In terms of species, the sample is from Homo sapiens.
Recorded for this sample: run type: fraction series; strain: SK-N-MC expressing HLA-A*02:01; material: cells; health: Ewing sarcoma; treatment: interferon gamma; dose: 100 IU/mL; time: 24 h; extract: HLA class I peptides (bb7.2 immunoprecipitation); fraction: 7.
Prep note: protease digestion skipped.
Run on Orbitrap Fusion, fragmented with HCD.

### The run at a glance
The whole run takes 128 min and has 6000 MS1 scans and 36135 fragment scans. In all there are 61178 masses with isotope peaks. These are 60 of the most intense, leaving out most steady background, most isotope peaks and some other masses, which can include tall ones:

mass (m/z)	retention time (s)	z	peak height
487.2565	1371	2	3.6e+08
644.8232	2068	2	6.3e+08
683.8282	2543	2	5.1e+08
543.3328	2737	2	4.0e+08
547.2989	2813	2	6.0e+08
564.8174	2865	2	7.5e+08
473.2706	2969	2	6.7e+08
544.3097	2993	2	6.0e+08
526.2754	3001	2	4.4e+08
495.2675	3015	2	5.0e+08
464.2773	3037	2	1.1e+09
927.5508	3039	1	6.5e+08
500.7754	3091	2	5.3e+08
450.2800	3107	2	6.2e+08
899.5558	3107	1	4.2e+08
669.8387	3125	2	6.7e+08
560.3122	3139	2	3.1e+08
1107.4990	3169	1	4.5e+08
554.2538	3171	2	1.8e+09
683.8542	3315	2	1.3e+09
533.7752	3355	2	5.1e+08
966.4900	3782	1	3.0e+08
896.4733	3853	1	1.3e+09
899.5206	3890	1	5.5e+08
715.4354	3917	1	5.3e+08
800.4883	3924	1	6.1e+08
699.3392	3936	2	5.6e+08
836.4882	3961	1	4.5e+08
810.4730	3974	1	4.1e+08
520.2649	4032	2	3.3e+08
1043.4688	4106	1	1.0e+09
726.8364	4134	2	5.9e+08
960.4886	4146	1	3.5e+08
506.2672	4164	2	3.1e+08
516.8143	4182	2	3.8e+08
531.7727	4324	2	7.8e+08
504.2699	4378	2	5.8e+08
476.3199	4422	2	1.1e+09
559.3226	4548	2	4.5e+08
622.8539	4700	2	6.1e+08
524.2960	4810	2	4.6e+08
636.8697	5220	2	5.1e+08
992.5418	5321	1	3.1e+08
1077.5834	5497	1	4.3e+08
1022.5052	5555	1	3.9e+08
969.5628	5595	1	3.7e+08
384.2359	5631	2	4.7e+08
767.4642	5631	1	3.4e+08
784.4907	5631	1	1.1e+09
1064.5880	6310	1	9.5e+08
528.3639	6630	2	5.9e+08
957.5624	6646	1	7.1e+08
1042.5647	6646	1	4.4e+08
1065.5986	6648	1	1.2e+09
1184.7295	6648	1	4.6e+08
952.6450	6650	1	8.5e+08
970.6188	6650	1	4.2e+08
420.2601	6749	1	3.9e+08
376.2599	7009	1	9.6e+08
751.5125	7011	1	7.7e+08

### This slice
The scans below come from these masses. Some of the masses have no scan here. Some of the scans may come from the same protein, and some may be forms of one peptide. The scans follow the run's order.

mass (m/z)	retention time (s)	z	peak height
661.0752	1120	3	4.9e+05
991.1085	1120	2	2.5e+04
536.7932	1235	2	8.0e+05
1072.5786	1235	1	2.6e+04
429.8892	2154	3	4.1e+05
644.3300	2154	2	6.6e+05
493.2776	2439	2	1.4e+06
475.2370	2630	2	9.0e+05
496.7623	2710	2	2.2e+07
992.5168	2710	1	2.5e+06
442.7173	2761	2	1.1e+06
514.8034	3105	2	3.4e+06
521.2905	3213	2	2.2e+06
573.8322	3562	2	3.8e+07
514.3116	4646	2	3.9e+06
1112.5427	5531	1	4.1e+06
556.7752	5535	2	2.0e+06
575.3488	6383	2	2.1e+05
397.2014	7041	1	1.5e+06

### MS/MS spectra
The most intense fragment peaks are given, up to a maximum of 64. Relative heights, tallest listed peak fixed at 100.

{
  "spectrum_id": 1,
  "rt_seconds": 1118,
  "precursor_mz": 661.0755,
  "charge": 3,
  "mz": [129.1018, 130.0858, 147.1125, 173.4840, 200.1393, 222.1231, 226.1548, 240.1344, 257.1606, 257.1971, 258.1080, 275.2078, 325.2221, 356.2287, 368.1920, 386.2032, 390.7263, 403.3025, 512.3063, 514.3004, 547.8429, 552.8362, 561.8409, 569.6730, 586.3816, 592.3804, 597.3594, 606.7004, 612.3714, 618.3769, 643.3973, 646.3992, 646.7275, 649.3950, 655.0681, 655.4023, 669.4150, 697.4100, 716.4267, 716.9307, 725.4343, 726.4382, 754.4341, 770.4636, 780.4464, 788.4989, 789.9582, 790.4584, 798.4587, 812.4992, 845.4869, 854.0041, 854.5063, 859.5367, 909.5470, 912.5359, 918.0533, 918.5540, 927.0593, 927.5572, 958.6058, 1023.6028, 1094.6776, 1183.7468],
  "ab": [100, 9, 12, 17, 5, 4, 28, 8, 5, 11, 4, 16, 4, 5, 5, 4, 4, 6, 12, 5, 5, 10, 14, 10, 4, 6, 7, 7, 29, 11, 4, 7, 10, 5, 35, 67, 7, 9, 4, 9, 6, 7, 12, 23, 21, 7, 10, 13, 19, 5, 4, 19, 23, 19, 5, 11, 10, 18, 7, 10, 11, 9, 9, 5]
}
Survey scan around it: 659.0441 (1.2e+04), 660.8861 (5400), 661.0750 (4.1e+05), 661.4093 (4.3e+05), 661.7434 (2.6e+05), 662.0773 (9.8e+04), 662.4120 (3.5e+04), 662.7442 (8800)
Hits:
1) AGKVRGQTPKVAKQEKKK (near certain, 99%)
Source protein: Ubiquitin-like FUBI-ribosomal protein eS30 fusion protein (FAU, P62861)
Labelled peaks: y1-H2O = 129.1018, y1-NH3 = 130.0858, y1 = 147.1125, internal AK = 200.1393, internal PK = 226.1548, b3-NH3 = 240.1344, b3 = 257.1606, y2-H2O = 257.1971, internal QE = 258.1080, y2 = 275.2078, internal PKV = 325.2221, b4 = 356.2287, internal KQE-H2O = 368.1920, internal KQE = 386.2032, b8-H2O(2+) = 390.7263, y3 = 403.3025, b10(2+) = 512.3063, internal KQEK = 514.3004, b11-H2O(2+) = 552.8362, b11(2+) = 561.8409, y10(2+) = 592.3804, b12(2+) = 597.3594, precursor-H2O(3+) = 655.0681, precursor-NH3(3+) = 655.4023, a7 = 669.4150, b7 = 697.4100, b14-H2O(2+) = 716.4267, b14(2+) = 725.4343, y13-H2O(2+) = 726.4382, a8 = 770.4636, b8-H2O = 780.4464, y6 = 788.4989, b15(2+) = 789.9582, b15(2+) 13C = 790.4584, b8 = 798.4587, b16-NH3(2+) = 845.4869, b16(2+) = 854.0041, y15-NH3(2+) = 854.5063, y7 = 859.5367, b17-NH3(2+) = 909.5470, b17(2+) = 918.0533, y16-NH3(2+) = 918.5540, y8 = 958.6058, b10 = 1023.6028, y10 = 1183.7468

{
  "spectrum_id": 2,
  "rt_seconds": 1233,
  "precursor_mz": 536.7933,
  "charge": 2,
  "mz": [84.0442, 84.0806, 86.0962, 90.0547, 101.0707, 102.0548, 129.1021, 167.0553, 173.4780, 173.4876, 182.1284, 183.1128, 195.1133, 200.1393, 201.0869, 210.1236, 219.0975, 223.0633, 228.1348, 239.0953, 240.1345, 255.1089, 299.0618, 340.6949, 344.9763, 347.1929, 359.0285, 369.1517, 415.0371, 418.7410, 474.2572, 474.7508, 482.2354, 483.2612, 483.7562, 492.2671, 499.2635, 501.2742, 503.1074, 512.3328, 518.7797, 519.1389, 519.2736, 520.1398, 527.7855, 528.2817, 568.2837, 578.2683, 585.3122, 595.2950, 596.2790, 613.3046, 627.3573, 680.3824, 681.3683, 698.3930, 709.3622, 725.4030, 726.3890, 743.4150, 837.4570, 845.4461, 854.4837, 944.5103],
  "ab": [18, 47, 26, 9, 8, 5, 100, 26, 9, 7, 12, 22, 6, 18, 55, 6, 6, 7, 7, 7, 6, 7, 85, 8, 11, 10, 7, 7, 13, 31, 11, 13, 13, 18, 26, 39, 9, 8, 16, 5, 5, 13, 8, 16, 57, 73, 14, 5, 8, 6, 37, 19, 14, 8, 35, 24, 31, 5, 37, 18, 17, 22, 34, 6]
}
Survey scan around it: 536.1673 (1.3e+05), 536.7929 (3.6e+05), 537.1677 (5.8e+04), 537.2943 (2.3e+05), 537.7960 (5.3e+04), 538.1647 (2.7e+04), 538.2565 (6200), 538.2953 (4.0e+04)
Hits:
1) QVDRNIKEA (near certain, 99%)
Source protein: Non-POU domain-containing octamer-binding protein (NONO, Q15233)
Labelled peaks: imm. E-H2O = 84.0442, imm. K-NH3 = 84.0806, imm. L/I = 86.0962, y1 = 90.0547, a1 = 101.0707, imm. E = 102.0548, a2 = 200.1393, y2-H2O = 201.0869, b2-H2O = 210.1236, y2 = 219.0975, b2 = 228.1348, y3 = 347.1929, b7-H2O(2+) = 418.7410, b4-NH3 = 482.2354, b8-H2O(2+) = 483.2612, b8-NH3(2+) = 483.7562, b8(2+) = 492.2671, b4 = 499.2635, internal RNIK = 512.3328, precursor-H2O(2+) = 527.7855, precursor-NH3(2+) = 528.2817, a5 = 585.3122, b5-H2O = 595.2950, b5-NH3 = 596.2790, b5 = 613.3046, a6 = 698.3930, b6-NH3 = 709.3622, b6 = 726.3890, b7-NH3 = 837.4570, y7 = 845.4461, b7 = 854.4837, y8 = 944.5103

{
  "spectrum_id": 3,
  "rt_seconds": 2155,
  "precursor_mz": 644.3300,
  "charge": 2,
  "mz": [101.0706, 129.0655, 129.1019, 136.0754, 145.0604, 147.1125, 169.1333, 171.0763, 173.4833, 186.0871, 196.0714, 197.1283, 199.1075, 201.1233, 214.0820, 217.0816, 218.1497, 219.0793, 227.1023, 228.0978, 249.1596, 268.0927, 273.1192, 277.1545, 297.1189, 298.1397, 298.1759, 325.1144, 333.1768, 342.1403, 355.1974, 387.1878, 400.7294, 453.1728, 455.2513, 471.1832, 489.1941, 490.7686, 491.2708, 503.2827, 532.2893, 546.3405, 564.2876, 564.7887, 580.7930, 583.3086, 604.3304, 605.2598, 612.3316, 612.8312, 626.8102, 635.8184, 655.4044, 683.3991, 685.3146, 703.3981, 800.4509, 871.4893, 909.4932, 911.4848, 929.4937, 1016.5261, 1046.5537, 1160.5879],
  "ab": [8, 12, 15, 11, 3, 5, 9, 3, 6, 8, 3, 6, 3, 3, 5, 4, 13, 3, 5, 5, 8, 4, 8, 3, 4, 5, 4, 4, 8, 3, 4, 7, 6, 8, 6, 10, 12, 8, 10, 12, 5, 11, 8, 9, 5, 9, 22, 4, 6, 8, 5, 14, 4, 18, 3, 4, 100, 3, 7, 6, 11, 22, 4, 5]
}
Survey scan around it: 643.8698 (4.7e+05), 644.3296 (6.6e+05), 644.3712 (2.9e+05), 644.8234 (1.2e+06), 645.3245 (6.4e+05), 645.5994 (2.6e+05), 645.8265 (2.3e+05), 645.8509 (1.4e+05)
Hits:
1) YLLRHPEAM[+15.9949]AA (near certain, 99%)
Source protein: Cytochrome P450 7B1 (CYP7B1, O75881)
Labelled peaks: imm. Y = 136.0754, a2 = 249.1596, b2 = 277.1545, b7(2+) = 455.2513, b8(2+) = 490.7686, b8(2+) 13C = 491.2708, b4 = 546.3405, b9(2+) = 564.2876, b9(2+) 13C = 564.7887, y6 = 605.2598, precursor-CH4SO(2+) = 612.3316, precursor-CH4SO(2+) 13C = 612.8312, precursor-NH3(2+) = 635.8184, a5 = 655.4044, b5 = 683.3991, b7 = 909.4932

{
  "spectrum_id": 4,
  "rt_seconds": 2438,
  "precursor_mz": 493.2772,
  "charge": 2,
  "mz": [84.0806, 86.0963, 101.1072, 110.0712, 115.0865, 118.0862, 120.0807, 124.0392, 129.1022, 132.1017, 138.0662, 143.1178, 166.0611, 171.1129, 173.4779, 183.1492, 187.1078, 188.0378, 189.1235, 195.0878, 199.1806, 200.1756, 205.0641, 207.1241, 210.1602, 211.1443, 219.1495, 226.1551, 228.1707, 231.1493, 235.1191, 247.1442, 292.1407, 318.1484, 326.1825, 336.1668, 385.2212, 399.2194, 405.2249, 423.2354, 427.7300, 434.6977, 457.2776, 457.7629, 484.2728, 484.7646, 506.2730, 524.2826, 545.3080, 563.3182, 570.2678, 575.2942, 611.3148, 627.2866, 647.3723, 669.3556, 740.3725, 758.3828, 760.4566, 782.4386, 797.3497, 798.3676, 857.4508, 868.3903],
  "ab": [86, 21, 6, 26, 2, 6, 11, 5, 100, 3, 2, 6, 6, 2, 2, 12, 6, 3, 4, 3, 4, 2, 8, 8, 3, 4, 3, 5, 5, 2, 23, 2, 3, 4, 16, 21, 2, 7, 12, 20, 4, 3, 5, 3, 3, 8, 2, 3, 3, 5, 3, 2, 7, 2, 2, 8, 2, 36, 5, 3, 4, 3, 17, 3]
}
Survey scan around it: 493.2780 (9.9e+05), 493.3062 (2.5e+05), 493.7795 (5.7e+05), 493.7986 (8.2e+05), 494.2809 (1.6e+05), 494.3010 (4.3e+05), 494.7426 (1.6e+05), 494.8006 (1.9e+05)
Hits:
1) KVFSTPHGL (near certain, 99%)
Source protein: Zinc finger protein Gfi-1b (GFI1B, Q5VTD9) (or a close relative)
Labelled peaks: imm. K-NH3 = 84.0806, imm. L/I = 86.0963, a1 = 101.1072, imm. H = 110.0712, imm. F = 120.0807, y1 = 132.1017, y2-H2O = 171.1129, y2 = 189.1235, a2 = 200.1756, b2-H2O = 210.1602, b2-NH3 = 211.1443, b2 = 228.1707, internal PHG = 292.1407, y3 = 326.1825, internal TPH = 336.1668, b7(2+) = 399.2194, y4-H2O = 405.2249, y4 = 423.2354, b8(2+) = 427.7300, precursor-H2O(2+) = 484.2728, precursor-NH3(2+) = 484.7646, y5-H2O = 506.2730, y5 = 524.2826, b5-H2O = 545.3080, b5 = 563.3182, y6 = 611.3148, y7-H2O = 740.3725, y7 = 758.3828, y8 = 857.4508
Looks chimeric with: GM[+15.9949]LPDPKNV/2 at m/z 493.75, with y1 = 118.0862, b2 = 205.0641, b3 = 318.1484, y4 = 457.2776, y6 = 669.3556, y7 = 782.4386

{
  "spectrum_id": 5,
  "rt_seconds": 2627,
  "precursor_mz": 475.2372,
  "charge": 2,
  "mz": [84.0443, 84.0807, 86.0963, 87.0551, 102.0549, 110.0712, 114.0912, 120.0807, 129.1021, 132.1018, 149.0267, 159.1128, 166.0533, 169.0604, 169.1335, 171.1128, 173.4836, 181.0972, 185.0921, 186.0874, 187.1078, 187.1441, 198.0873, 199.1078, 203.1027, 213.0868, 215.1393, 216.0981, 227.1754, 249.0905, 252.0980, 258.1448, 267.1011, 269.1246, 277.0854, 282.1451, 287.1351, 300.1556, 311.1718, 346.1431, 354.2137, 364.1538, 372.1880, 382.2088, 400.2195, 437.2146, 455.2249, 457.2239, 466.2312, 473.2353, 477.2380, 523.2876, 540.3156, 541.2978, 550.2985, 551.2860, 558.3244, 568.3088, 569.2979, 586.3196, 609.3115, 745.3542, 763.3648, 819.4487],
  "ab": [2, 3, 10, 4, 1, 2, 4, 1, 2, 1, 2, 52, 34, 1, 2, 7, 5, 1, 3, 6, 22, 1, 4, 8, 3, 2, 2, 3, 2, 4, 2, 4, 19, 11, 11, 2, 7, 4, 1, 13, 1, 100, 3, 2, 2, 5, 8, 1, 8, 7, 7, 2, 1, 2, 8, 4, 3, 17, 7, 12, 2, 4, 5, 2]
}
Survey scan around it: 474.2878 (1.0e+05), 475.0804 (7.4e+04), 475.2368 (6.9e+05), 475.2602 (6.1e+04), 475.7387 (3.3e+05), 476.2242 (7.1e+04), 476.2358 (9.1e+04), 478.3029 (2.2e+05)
Hits:
1) SVANTIPTM[+15.9949] (near certain, 99%)
Source protein: Cytochrome P450 7B1 (CYP7B1, O75881)
Labelled peaks: imm. L/I = 86.0963, imm. N = 87.0551, y1-CH4SO = 102.0549, a2 = 159.1128, y1 = 166.0533, internal VA = 171.1128, internal PT-H2O = 181.0972, internal AN = 186.0874, b2 = 187.1078, internal TI-CO = 187.1441, internal NT-H2O = 198.0873, internal PT = 199.1078, y2-CH4SO = 203.1027, internal TI = 215.1393, internal NT = 216.0981, y2-H2O = 249.0905, b3 = 258.1448, y2 = 267.1011, internal ANT-H2O = 269.1246, internal ANT = 287.1351, y3-CH4SO = 300.1556, y3-H2O = 346.1431, y3 = 364.1538, b4 = 372.1880, internal ANTI = 400.2195, b5-H2O = 455.2249, precursor-H2O(2+) = 466.2312, b5 = 473.2353, y4 = 477.2380, a6 = 558.3244, b6-H2O = 568.3088, b6-NH3 = 569.2979, b6 = 586.3196, y7-H2O = 745.3542, y7 = 763.3648

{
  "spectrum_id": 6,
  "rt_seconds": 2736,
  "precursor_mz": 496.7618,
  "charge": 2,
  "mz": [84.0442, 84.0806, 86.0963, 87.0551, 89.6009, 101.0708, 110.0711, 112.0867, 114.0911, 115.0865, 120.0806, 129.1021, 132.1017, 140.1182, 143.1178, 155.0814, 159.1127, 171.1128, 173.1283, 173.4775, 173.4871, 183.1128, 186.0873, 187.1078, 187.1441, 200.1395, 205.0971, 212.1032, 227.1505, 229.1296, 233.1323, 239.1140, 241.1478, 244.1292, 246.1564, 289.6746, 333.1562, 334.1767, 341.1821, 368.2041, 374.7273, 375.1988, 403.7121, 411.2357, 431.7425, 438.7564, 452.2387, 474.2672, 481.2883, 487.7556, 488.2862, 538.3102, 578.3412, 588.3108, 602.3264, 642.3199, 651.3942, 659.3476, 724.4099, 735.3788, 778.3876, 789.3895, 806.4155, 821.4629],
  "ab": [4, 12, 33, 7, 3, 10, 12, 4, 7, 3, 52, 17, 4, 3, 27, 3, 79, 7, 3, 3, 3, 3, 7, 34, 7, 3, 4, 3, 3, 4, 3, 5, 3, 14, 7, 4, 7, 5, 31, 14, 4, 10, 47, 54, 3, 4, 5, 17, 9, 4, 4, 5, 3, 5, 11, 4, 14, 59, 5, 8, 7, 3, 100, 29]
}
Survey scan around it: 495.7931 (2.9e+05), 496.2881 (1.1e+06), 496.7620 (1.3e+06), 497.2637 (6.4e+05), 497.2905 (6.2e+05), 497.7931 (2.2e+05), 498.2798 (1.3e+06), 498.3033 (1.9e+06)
Hits:
1) SVFGQVERA (near certain, 99%)
Source protein: Non-POU domain-containing octamer-binding protein (NONO, Q15233)
Labelled peaks: imm. E-H2O = 84.0442, imm. Q = 101.0708, imm. R-NH3 = 112.0867, imm. F = 120.0806, a2 = 159.1127, internal GQ = 186.0873, b2 = 187.1078, internal FG = 205.0971, y2-NH3 = 229.1296, y2 = 246.1564, internal FGQ = 333.1562, b3 = 334.1767, y3 = 375.1988, y7(2+) = 403.7121, b8(2+) = 452.2387, y4 = 474.2672, precursor-H2O(2+) = 487.7556, y5 = 602.3264, y6-NH3 = 642.3199, y6 = 659.3476, y7-NH3 = 789.3895, y7 = 806.4155

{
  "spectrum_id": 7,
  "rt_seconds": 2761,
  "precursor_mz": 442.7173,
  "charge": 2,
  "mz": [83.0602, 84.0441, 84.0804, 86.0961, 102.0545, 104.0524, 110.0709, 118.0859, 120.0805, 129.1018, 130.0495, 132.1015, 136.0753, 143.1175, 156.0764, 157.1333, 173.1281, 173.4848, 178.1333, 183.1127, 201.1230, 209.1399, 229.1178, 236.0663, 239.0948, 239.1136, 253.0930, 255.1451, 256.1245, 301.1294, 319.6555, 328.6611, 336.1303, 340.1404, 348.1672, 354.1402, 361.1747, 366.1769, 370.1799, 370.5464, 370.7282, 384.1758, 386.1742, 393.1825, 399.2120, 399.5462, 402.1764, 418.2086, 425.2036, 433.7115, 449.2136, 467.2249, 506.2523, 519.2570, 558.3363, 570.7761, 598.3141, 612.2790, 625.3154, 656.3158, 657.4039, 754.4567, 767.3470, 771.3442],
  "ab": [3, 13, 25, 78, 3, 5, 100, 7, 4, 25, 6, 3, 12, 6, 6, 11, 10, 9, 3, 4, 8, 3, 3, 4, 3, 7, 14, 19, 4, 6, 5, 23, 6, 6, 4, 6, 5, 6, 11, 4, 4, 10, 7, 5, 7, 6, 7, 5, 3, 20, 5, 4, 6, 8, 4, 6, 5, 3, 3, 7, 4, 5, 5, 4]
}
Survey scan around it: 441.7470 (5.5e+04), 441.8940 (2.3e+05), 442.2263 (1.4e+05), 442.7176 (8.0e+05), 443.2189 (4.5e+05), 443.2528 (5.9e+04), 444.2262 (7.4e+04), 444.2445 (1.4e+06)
Hits: none found

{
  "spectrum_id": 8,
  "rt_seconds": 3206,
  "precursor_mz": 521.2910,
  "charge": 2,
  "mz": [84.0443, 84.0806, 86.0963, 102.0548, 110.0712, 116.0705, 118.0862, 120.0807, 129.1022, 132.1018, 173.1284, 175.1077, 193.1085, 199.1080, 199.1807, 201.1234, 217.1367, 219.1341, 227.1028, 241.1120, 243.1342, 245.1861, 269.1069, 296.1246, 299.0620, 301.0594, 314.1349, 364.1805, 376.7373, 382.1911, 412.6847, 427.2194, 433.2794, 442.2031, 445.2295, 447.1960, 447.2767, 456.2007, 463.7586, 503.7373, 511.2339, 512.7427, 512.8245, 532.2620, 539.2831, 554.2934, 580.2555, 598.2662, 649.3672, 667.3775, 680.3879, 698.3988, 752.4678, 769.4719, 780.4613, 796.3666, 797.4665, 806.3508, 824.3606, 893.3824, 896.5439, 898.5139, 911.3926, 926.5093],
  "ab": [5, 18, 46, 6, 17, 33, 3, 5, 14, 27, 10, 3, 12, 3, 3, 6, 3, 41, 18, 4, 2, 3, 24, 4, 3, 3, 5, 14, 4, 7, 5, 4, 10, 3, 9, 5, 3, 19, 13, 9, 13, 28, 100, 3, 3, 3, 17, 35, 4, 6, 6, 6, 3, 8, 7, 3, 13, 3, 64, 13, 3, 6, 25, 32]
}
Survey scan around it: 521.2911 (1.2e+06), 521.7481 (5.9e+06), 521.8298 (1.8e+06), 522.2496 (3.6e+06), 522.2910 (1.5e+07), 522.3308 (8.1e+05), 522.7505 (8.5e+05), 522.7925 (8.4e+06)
Hits:
1) FPRPVTVEP (likely, 80%)
Source protein: Non-POU domain-containing octamer-binding protein (NONO, Q15233), if the peptide is right
Labelled peaks: imm. E-H2O = 84.0443, imm. E = 102.0548, y1 = 116.0705, imm. F = 120.0807, a2 = 217.1367, y2-H2O = 227.1028, y4-H2O = 427.2194, y4 = 445.2295, b8(2+) = 463.7586, b6-H2O = 680.3879, b6 = 698.3988, a7 = 769.4719, b7 = 797.4665, a8 = 898.5139, b8 = 926.5093
Looks chimeric with: HMLESPESL/2 at m/z 521.75, with y1 = 132.1018, y2 = 219.1341, b2 = 269.1069, b3 = 382.1911, b4 = 511.2339, y5 = 532.2620, b5 = 598.2662, b7 = 824.3606, b8 = 911.3926

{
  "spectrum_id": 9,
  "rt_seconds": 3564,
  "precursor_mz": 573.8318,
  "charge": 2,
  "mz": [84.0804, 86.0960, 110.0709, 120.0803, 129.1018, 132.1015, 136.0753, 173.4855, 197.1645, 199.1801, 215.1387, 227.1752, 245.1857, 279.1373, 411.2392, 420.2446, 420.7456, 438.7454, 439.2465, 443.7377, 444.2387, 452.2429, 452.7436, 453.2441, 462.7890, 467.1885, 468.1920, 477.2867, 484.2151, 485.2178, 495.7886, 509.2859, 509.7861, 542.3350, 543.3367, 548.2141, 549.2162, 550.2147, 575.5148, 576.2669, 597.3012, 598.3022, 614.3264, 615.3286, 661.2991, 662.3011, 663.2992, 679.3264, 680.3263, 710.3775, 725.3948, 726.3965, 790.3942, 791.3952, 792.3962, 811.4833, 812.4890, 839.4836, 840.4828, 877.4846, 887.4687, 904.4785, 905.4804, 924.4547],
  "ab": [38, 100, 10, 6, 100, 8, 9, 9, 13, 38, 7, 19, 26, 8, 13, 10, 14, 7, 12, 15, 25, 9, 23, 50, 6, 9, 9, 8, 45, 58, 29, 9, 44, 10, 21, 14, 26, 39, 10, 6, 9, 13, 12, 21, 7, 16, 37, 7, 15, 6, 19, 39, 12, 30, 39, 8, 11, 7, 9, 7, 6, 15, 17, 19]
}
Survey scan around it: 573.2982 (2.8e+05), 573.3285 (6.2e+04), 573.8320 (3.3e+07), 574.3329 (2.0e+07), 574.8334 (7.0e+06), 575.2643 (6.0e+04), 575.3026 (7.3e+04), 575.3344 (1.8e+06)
Hits: unassigned

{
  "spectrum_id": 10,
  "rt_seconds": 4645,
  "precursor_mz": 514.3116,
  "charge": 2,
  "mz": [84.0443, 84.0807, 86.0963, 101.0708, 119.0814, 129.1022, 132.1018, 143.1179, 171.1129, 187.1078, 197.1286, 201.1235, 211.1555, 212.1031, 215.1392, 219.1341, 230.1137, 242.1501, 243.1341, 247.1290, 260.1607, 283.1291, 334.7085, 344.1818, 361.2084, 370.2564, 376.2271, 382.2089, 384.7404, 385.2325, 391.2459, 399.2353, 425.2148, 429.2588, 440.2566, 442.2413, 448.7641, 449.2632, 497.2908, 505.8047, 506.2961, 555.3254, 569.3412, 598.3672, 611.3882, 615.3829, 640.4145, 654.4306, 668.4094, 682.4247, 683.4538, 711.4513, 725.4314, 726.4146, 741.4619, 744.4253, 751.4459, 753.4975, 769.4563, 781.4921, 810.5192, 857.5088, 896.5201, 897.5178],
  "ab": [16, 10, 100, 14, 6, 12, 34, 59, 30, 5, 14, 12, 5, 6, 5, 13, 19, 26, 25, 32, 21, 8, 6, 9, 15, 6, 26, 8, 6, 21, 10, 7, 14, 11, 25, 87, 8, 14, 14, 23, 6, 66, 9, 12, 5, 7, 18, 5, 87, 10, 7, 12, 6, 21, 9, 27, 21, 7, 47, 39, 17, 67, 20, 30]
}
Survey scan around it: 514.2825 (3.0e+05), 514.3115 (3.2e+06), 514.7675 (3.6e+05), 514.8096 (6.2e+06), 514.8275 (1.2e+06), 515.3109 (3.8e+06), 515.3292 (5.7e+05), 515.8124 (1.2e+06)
Hits:
1) GLLERVIDL (very likely, 90%)
Source protein: Ataxin-10 (ATXN10, Q9UBB4)
Labelled peaks: imm. E-H2O = 84.0443, imm. L/I = 86.0963, y1 = 132.1018, a2 = 143.1179, b2 = 171.1129, internal LE-CO = 215.1392, internal LE = 243.1341, y2 = 247.1290, b6(2+) = 334.7085, b7(2+) = 391.2459, internal LER = 399.2353, y7(2+) = 429.2588, b8(2+) = 448.7641, b5 = 569.3412, y5 = 615.3829, a6 = 640.4145, b6 = 668.4094, y6-H2O = 726.4146, y6 = 744.4253, a7 = 753.4975, b7 = 781.4921, y7 = 857.5088, b8 = 896.5201

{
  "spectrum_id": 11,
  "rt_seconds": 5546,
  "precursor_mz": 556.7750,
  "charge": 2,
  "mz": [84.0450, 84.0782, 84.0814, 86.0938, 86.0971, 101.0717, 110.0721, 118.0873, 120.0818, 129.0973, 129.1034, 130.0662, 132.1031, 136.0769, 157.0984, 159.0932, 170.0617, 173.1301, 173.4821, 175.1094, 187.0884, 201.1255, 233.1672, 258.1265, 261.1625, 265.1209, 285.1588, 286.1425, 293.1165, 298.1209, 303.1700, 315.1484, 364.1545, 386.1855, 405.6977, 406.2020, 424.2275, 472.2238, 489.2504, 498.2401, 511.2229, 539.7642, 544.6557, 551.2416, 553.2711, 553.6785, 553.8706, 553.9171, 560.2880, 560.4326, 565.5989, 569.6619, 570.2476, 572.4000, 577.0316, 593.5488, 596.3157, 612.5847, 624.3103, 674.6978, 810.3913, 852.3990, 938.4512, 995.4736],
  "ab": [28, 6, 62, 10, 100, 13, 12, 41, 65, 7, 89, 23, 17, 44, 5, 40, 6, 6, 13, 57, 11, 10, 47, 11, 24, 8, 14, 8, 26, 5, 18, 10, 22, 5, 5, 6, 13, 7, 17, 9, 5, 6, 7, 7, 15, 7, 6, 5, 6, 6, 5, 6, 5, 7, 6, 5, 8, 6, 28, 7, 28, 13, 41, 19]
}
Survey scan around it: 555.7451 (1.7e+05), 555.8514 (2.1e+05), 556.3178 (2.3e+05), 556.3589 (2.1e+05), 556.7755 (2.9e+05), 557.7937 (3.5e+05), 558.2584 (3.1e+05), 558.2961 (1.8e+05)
Hits:
1) FIYEAWQGV (near certain, 99%)
Source protein: Mapk-regulated corepressor-interacting protein 1 (MCRIP1, C9JLW8)
Labelled peaks: imm. E-H2O = 84.0450, imm. L/I = 86.0971, imm. Q = 101.0717, y1 = 118.0873, imm. F = 120.0818, imm. Y = 136.0769, y2-H2O = 157.0984, imm. W = 159.0932, y2 = 175.1094, a2 = 233.1672, internal AW = 258.1265, b2 = 261.1625, internal YE-CO = 265.1209, y3-H2O = 285.1588, y3-NH3 = 286.1425, internal YE = 293.1165, y3 = 303.1700, internal WQ = 315.1484, internal YEA = 364.1545, internal AWQ = 386.1855, internal IYE = 406.2020, b3 = 424.2275, y4-NH3 = 472.2238, y4 = 489.2504, b4 = 553.2711, y5 = 560.2880, a5 = 596.3157, b5 = 624.3103, b6 = 810.3913, y7 = 852.3990, b7 = 938.4512, b8 = 995.4736

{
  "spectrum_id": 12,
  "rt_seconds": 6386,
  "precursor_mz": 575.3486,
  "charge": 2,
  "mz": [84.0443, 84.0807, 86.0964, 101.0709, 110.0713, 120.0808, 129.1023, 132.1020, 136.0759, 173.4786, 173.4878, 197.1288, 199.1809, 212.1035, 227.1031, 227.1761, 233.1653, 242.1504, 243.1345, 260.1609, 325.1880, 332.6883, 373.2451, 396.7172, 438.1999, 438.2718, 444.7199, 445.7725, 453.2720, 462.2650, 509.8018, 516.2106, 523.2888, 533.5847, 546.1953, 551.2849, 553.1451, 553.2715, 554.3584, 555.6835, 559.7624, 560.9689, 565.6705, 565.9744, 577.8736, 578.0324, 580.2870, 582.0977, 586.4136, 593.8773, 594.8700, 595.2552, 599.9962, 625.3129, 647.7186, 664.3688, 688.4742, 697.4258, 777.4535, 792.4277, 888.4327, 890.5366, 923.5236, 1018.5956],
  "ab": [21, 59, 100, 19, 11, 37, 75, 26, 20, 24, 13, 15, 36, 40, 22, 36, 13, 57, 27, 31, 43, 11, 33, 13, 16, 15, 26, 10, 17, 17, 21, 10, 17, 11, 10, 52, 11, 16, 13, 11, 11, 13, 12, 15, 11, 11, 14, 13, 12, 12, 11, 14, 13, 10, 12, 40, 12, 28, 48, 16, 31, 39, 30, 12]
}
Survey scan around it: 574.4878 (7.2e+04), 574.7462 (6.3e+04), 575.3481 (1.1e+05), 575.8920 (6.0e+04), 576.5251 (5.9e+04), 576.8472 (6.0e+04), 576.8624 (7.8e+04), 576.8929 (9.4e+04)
Hits:
1) LLPEPNILQL (near certain, 99%)
Source protein: Ribonucleoprotein PTB-binding 1 (RAVER1, Q8IY67)
Labelled peaks: imm. E-H2O = 84.0443, imm. L/I = 86.0964, imm. Q = 101.0709, y1 = 132.1020, a2 = 199.1809, b2 = 227.1761, y2-H2O = 242.1504, y2-NH3 = 243.1345, y2 = 260.1609, internal PNI = 325.1880, y3 = 373.2451, internal PEPN = 438.1999, internal PNIL = 438.2718, b4 = 453.2720, internal PEPNI = 551.2849, b6 = 664.3688, y6 = 697.4258, b7 = 777.4535, b8 = 890.5366, y8 = 923.5236, b9 = 1018.5956

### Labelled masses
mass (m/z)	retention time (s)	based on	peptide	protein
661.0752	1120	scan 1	AGKVRGQTPKVAKQEKKK	FAU
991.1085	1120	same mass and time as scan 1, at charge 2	AGKVRGQTPKVAKQEKKK	FAU
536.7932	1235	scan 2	QVDRNIKEA	NONO
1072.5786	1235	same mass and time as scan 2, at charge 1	QVDRNIKEA	NONO
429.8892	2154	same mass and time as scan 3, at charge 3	YLLRHPEAM[+15.9949]AA	CYP7B1
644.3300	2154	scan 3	YLLRHPEAM[+15.9949]AA	CYP7B1
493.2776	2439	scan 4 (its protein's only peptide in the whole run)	KVFSTPHGL	GFI1B (or a close relative) (rests on one peptide)
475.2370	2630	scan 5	SVANTIPTM[+15.9949]	CYP7B1
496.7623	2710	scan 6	SVFGQVERA	NONO
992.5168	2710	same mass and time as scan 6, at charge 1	SVFGQVERA	NONO
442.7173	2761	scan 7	unassigned	-
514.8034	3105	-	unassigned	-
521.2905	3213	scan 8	FPRPVTVEP (uncertain)	NONO, if the peptide is right
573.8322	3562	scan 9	unassigned	-
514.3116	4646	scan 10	GLLERVIDL	ATXN10
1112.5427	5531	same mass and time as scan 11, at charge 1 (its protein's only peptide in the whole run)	FIYEAWQGV	MCRIP1 (rests on one peptide)
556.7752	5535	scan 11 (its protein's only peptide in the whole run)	FIYEAWQGV	MCRIP1 (rests on one peptide)
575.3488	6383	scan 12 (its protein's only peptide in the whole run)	LLPEPNILQL	RAVER1 (rests on one peptide)
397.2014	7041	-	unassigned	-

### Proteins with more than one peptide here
- Scans 2 and 6: 2 peptides of Non-POU domain-containing octamer-binding protein (NONO, Q15233). These scans cover residues 169-177 and 284-292 of its 471 residues. Scan 8 may belong here too.
- Scans 3 and 5: 2 peptides of Cytochrome P450 7B1 (CYP7B1, O75881). These scans cover residues 293-301 and 307-317 of its 506 residues.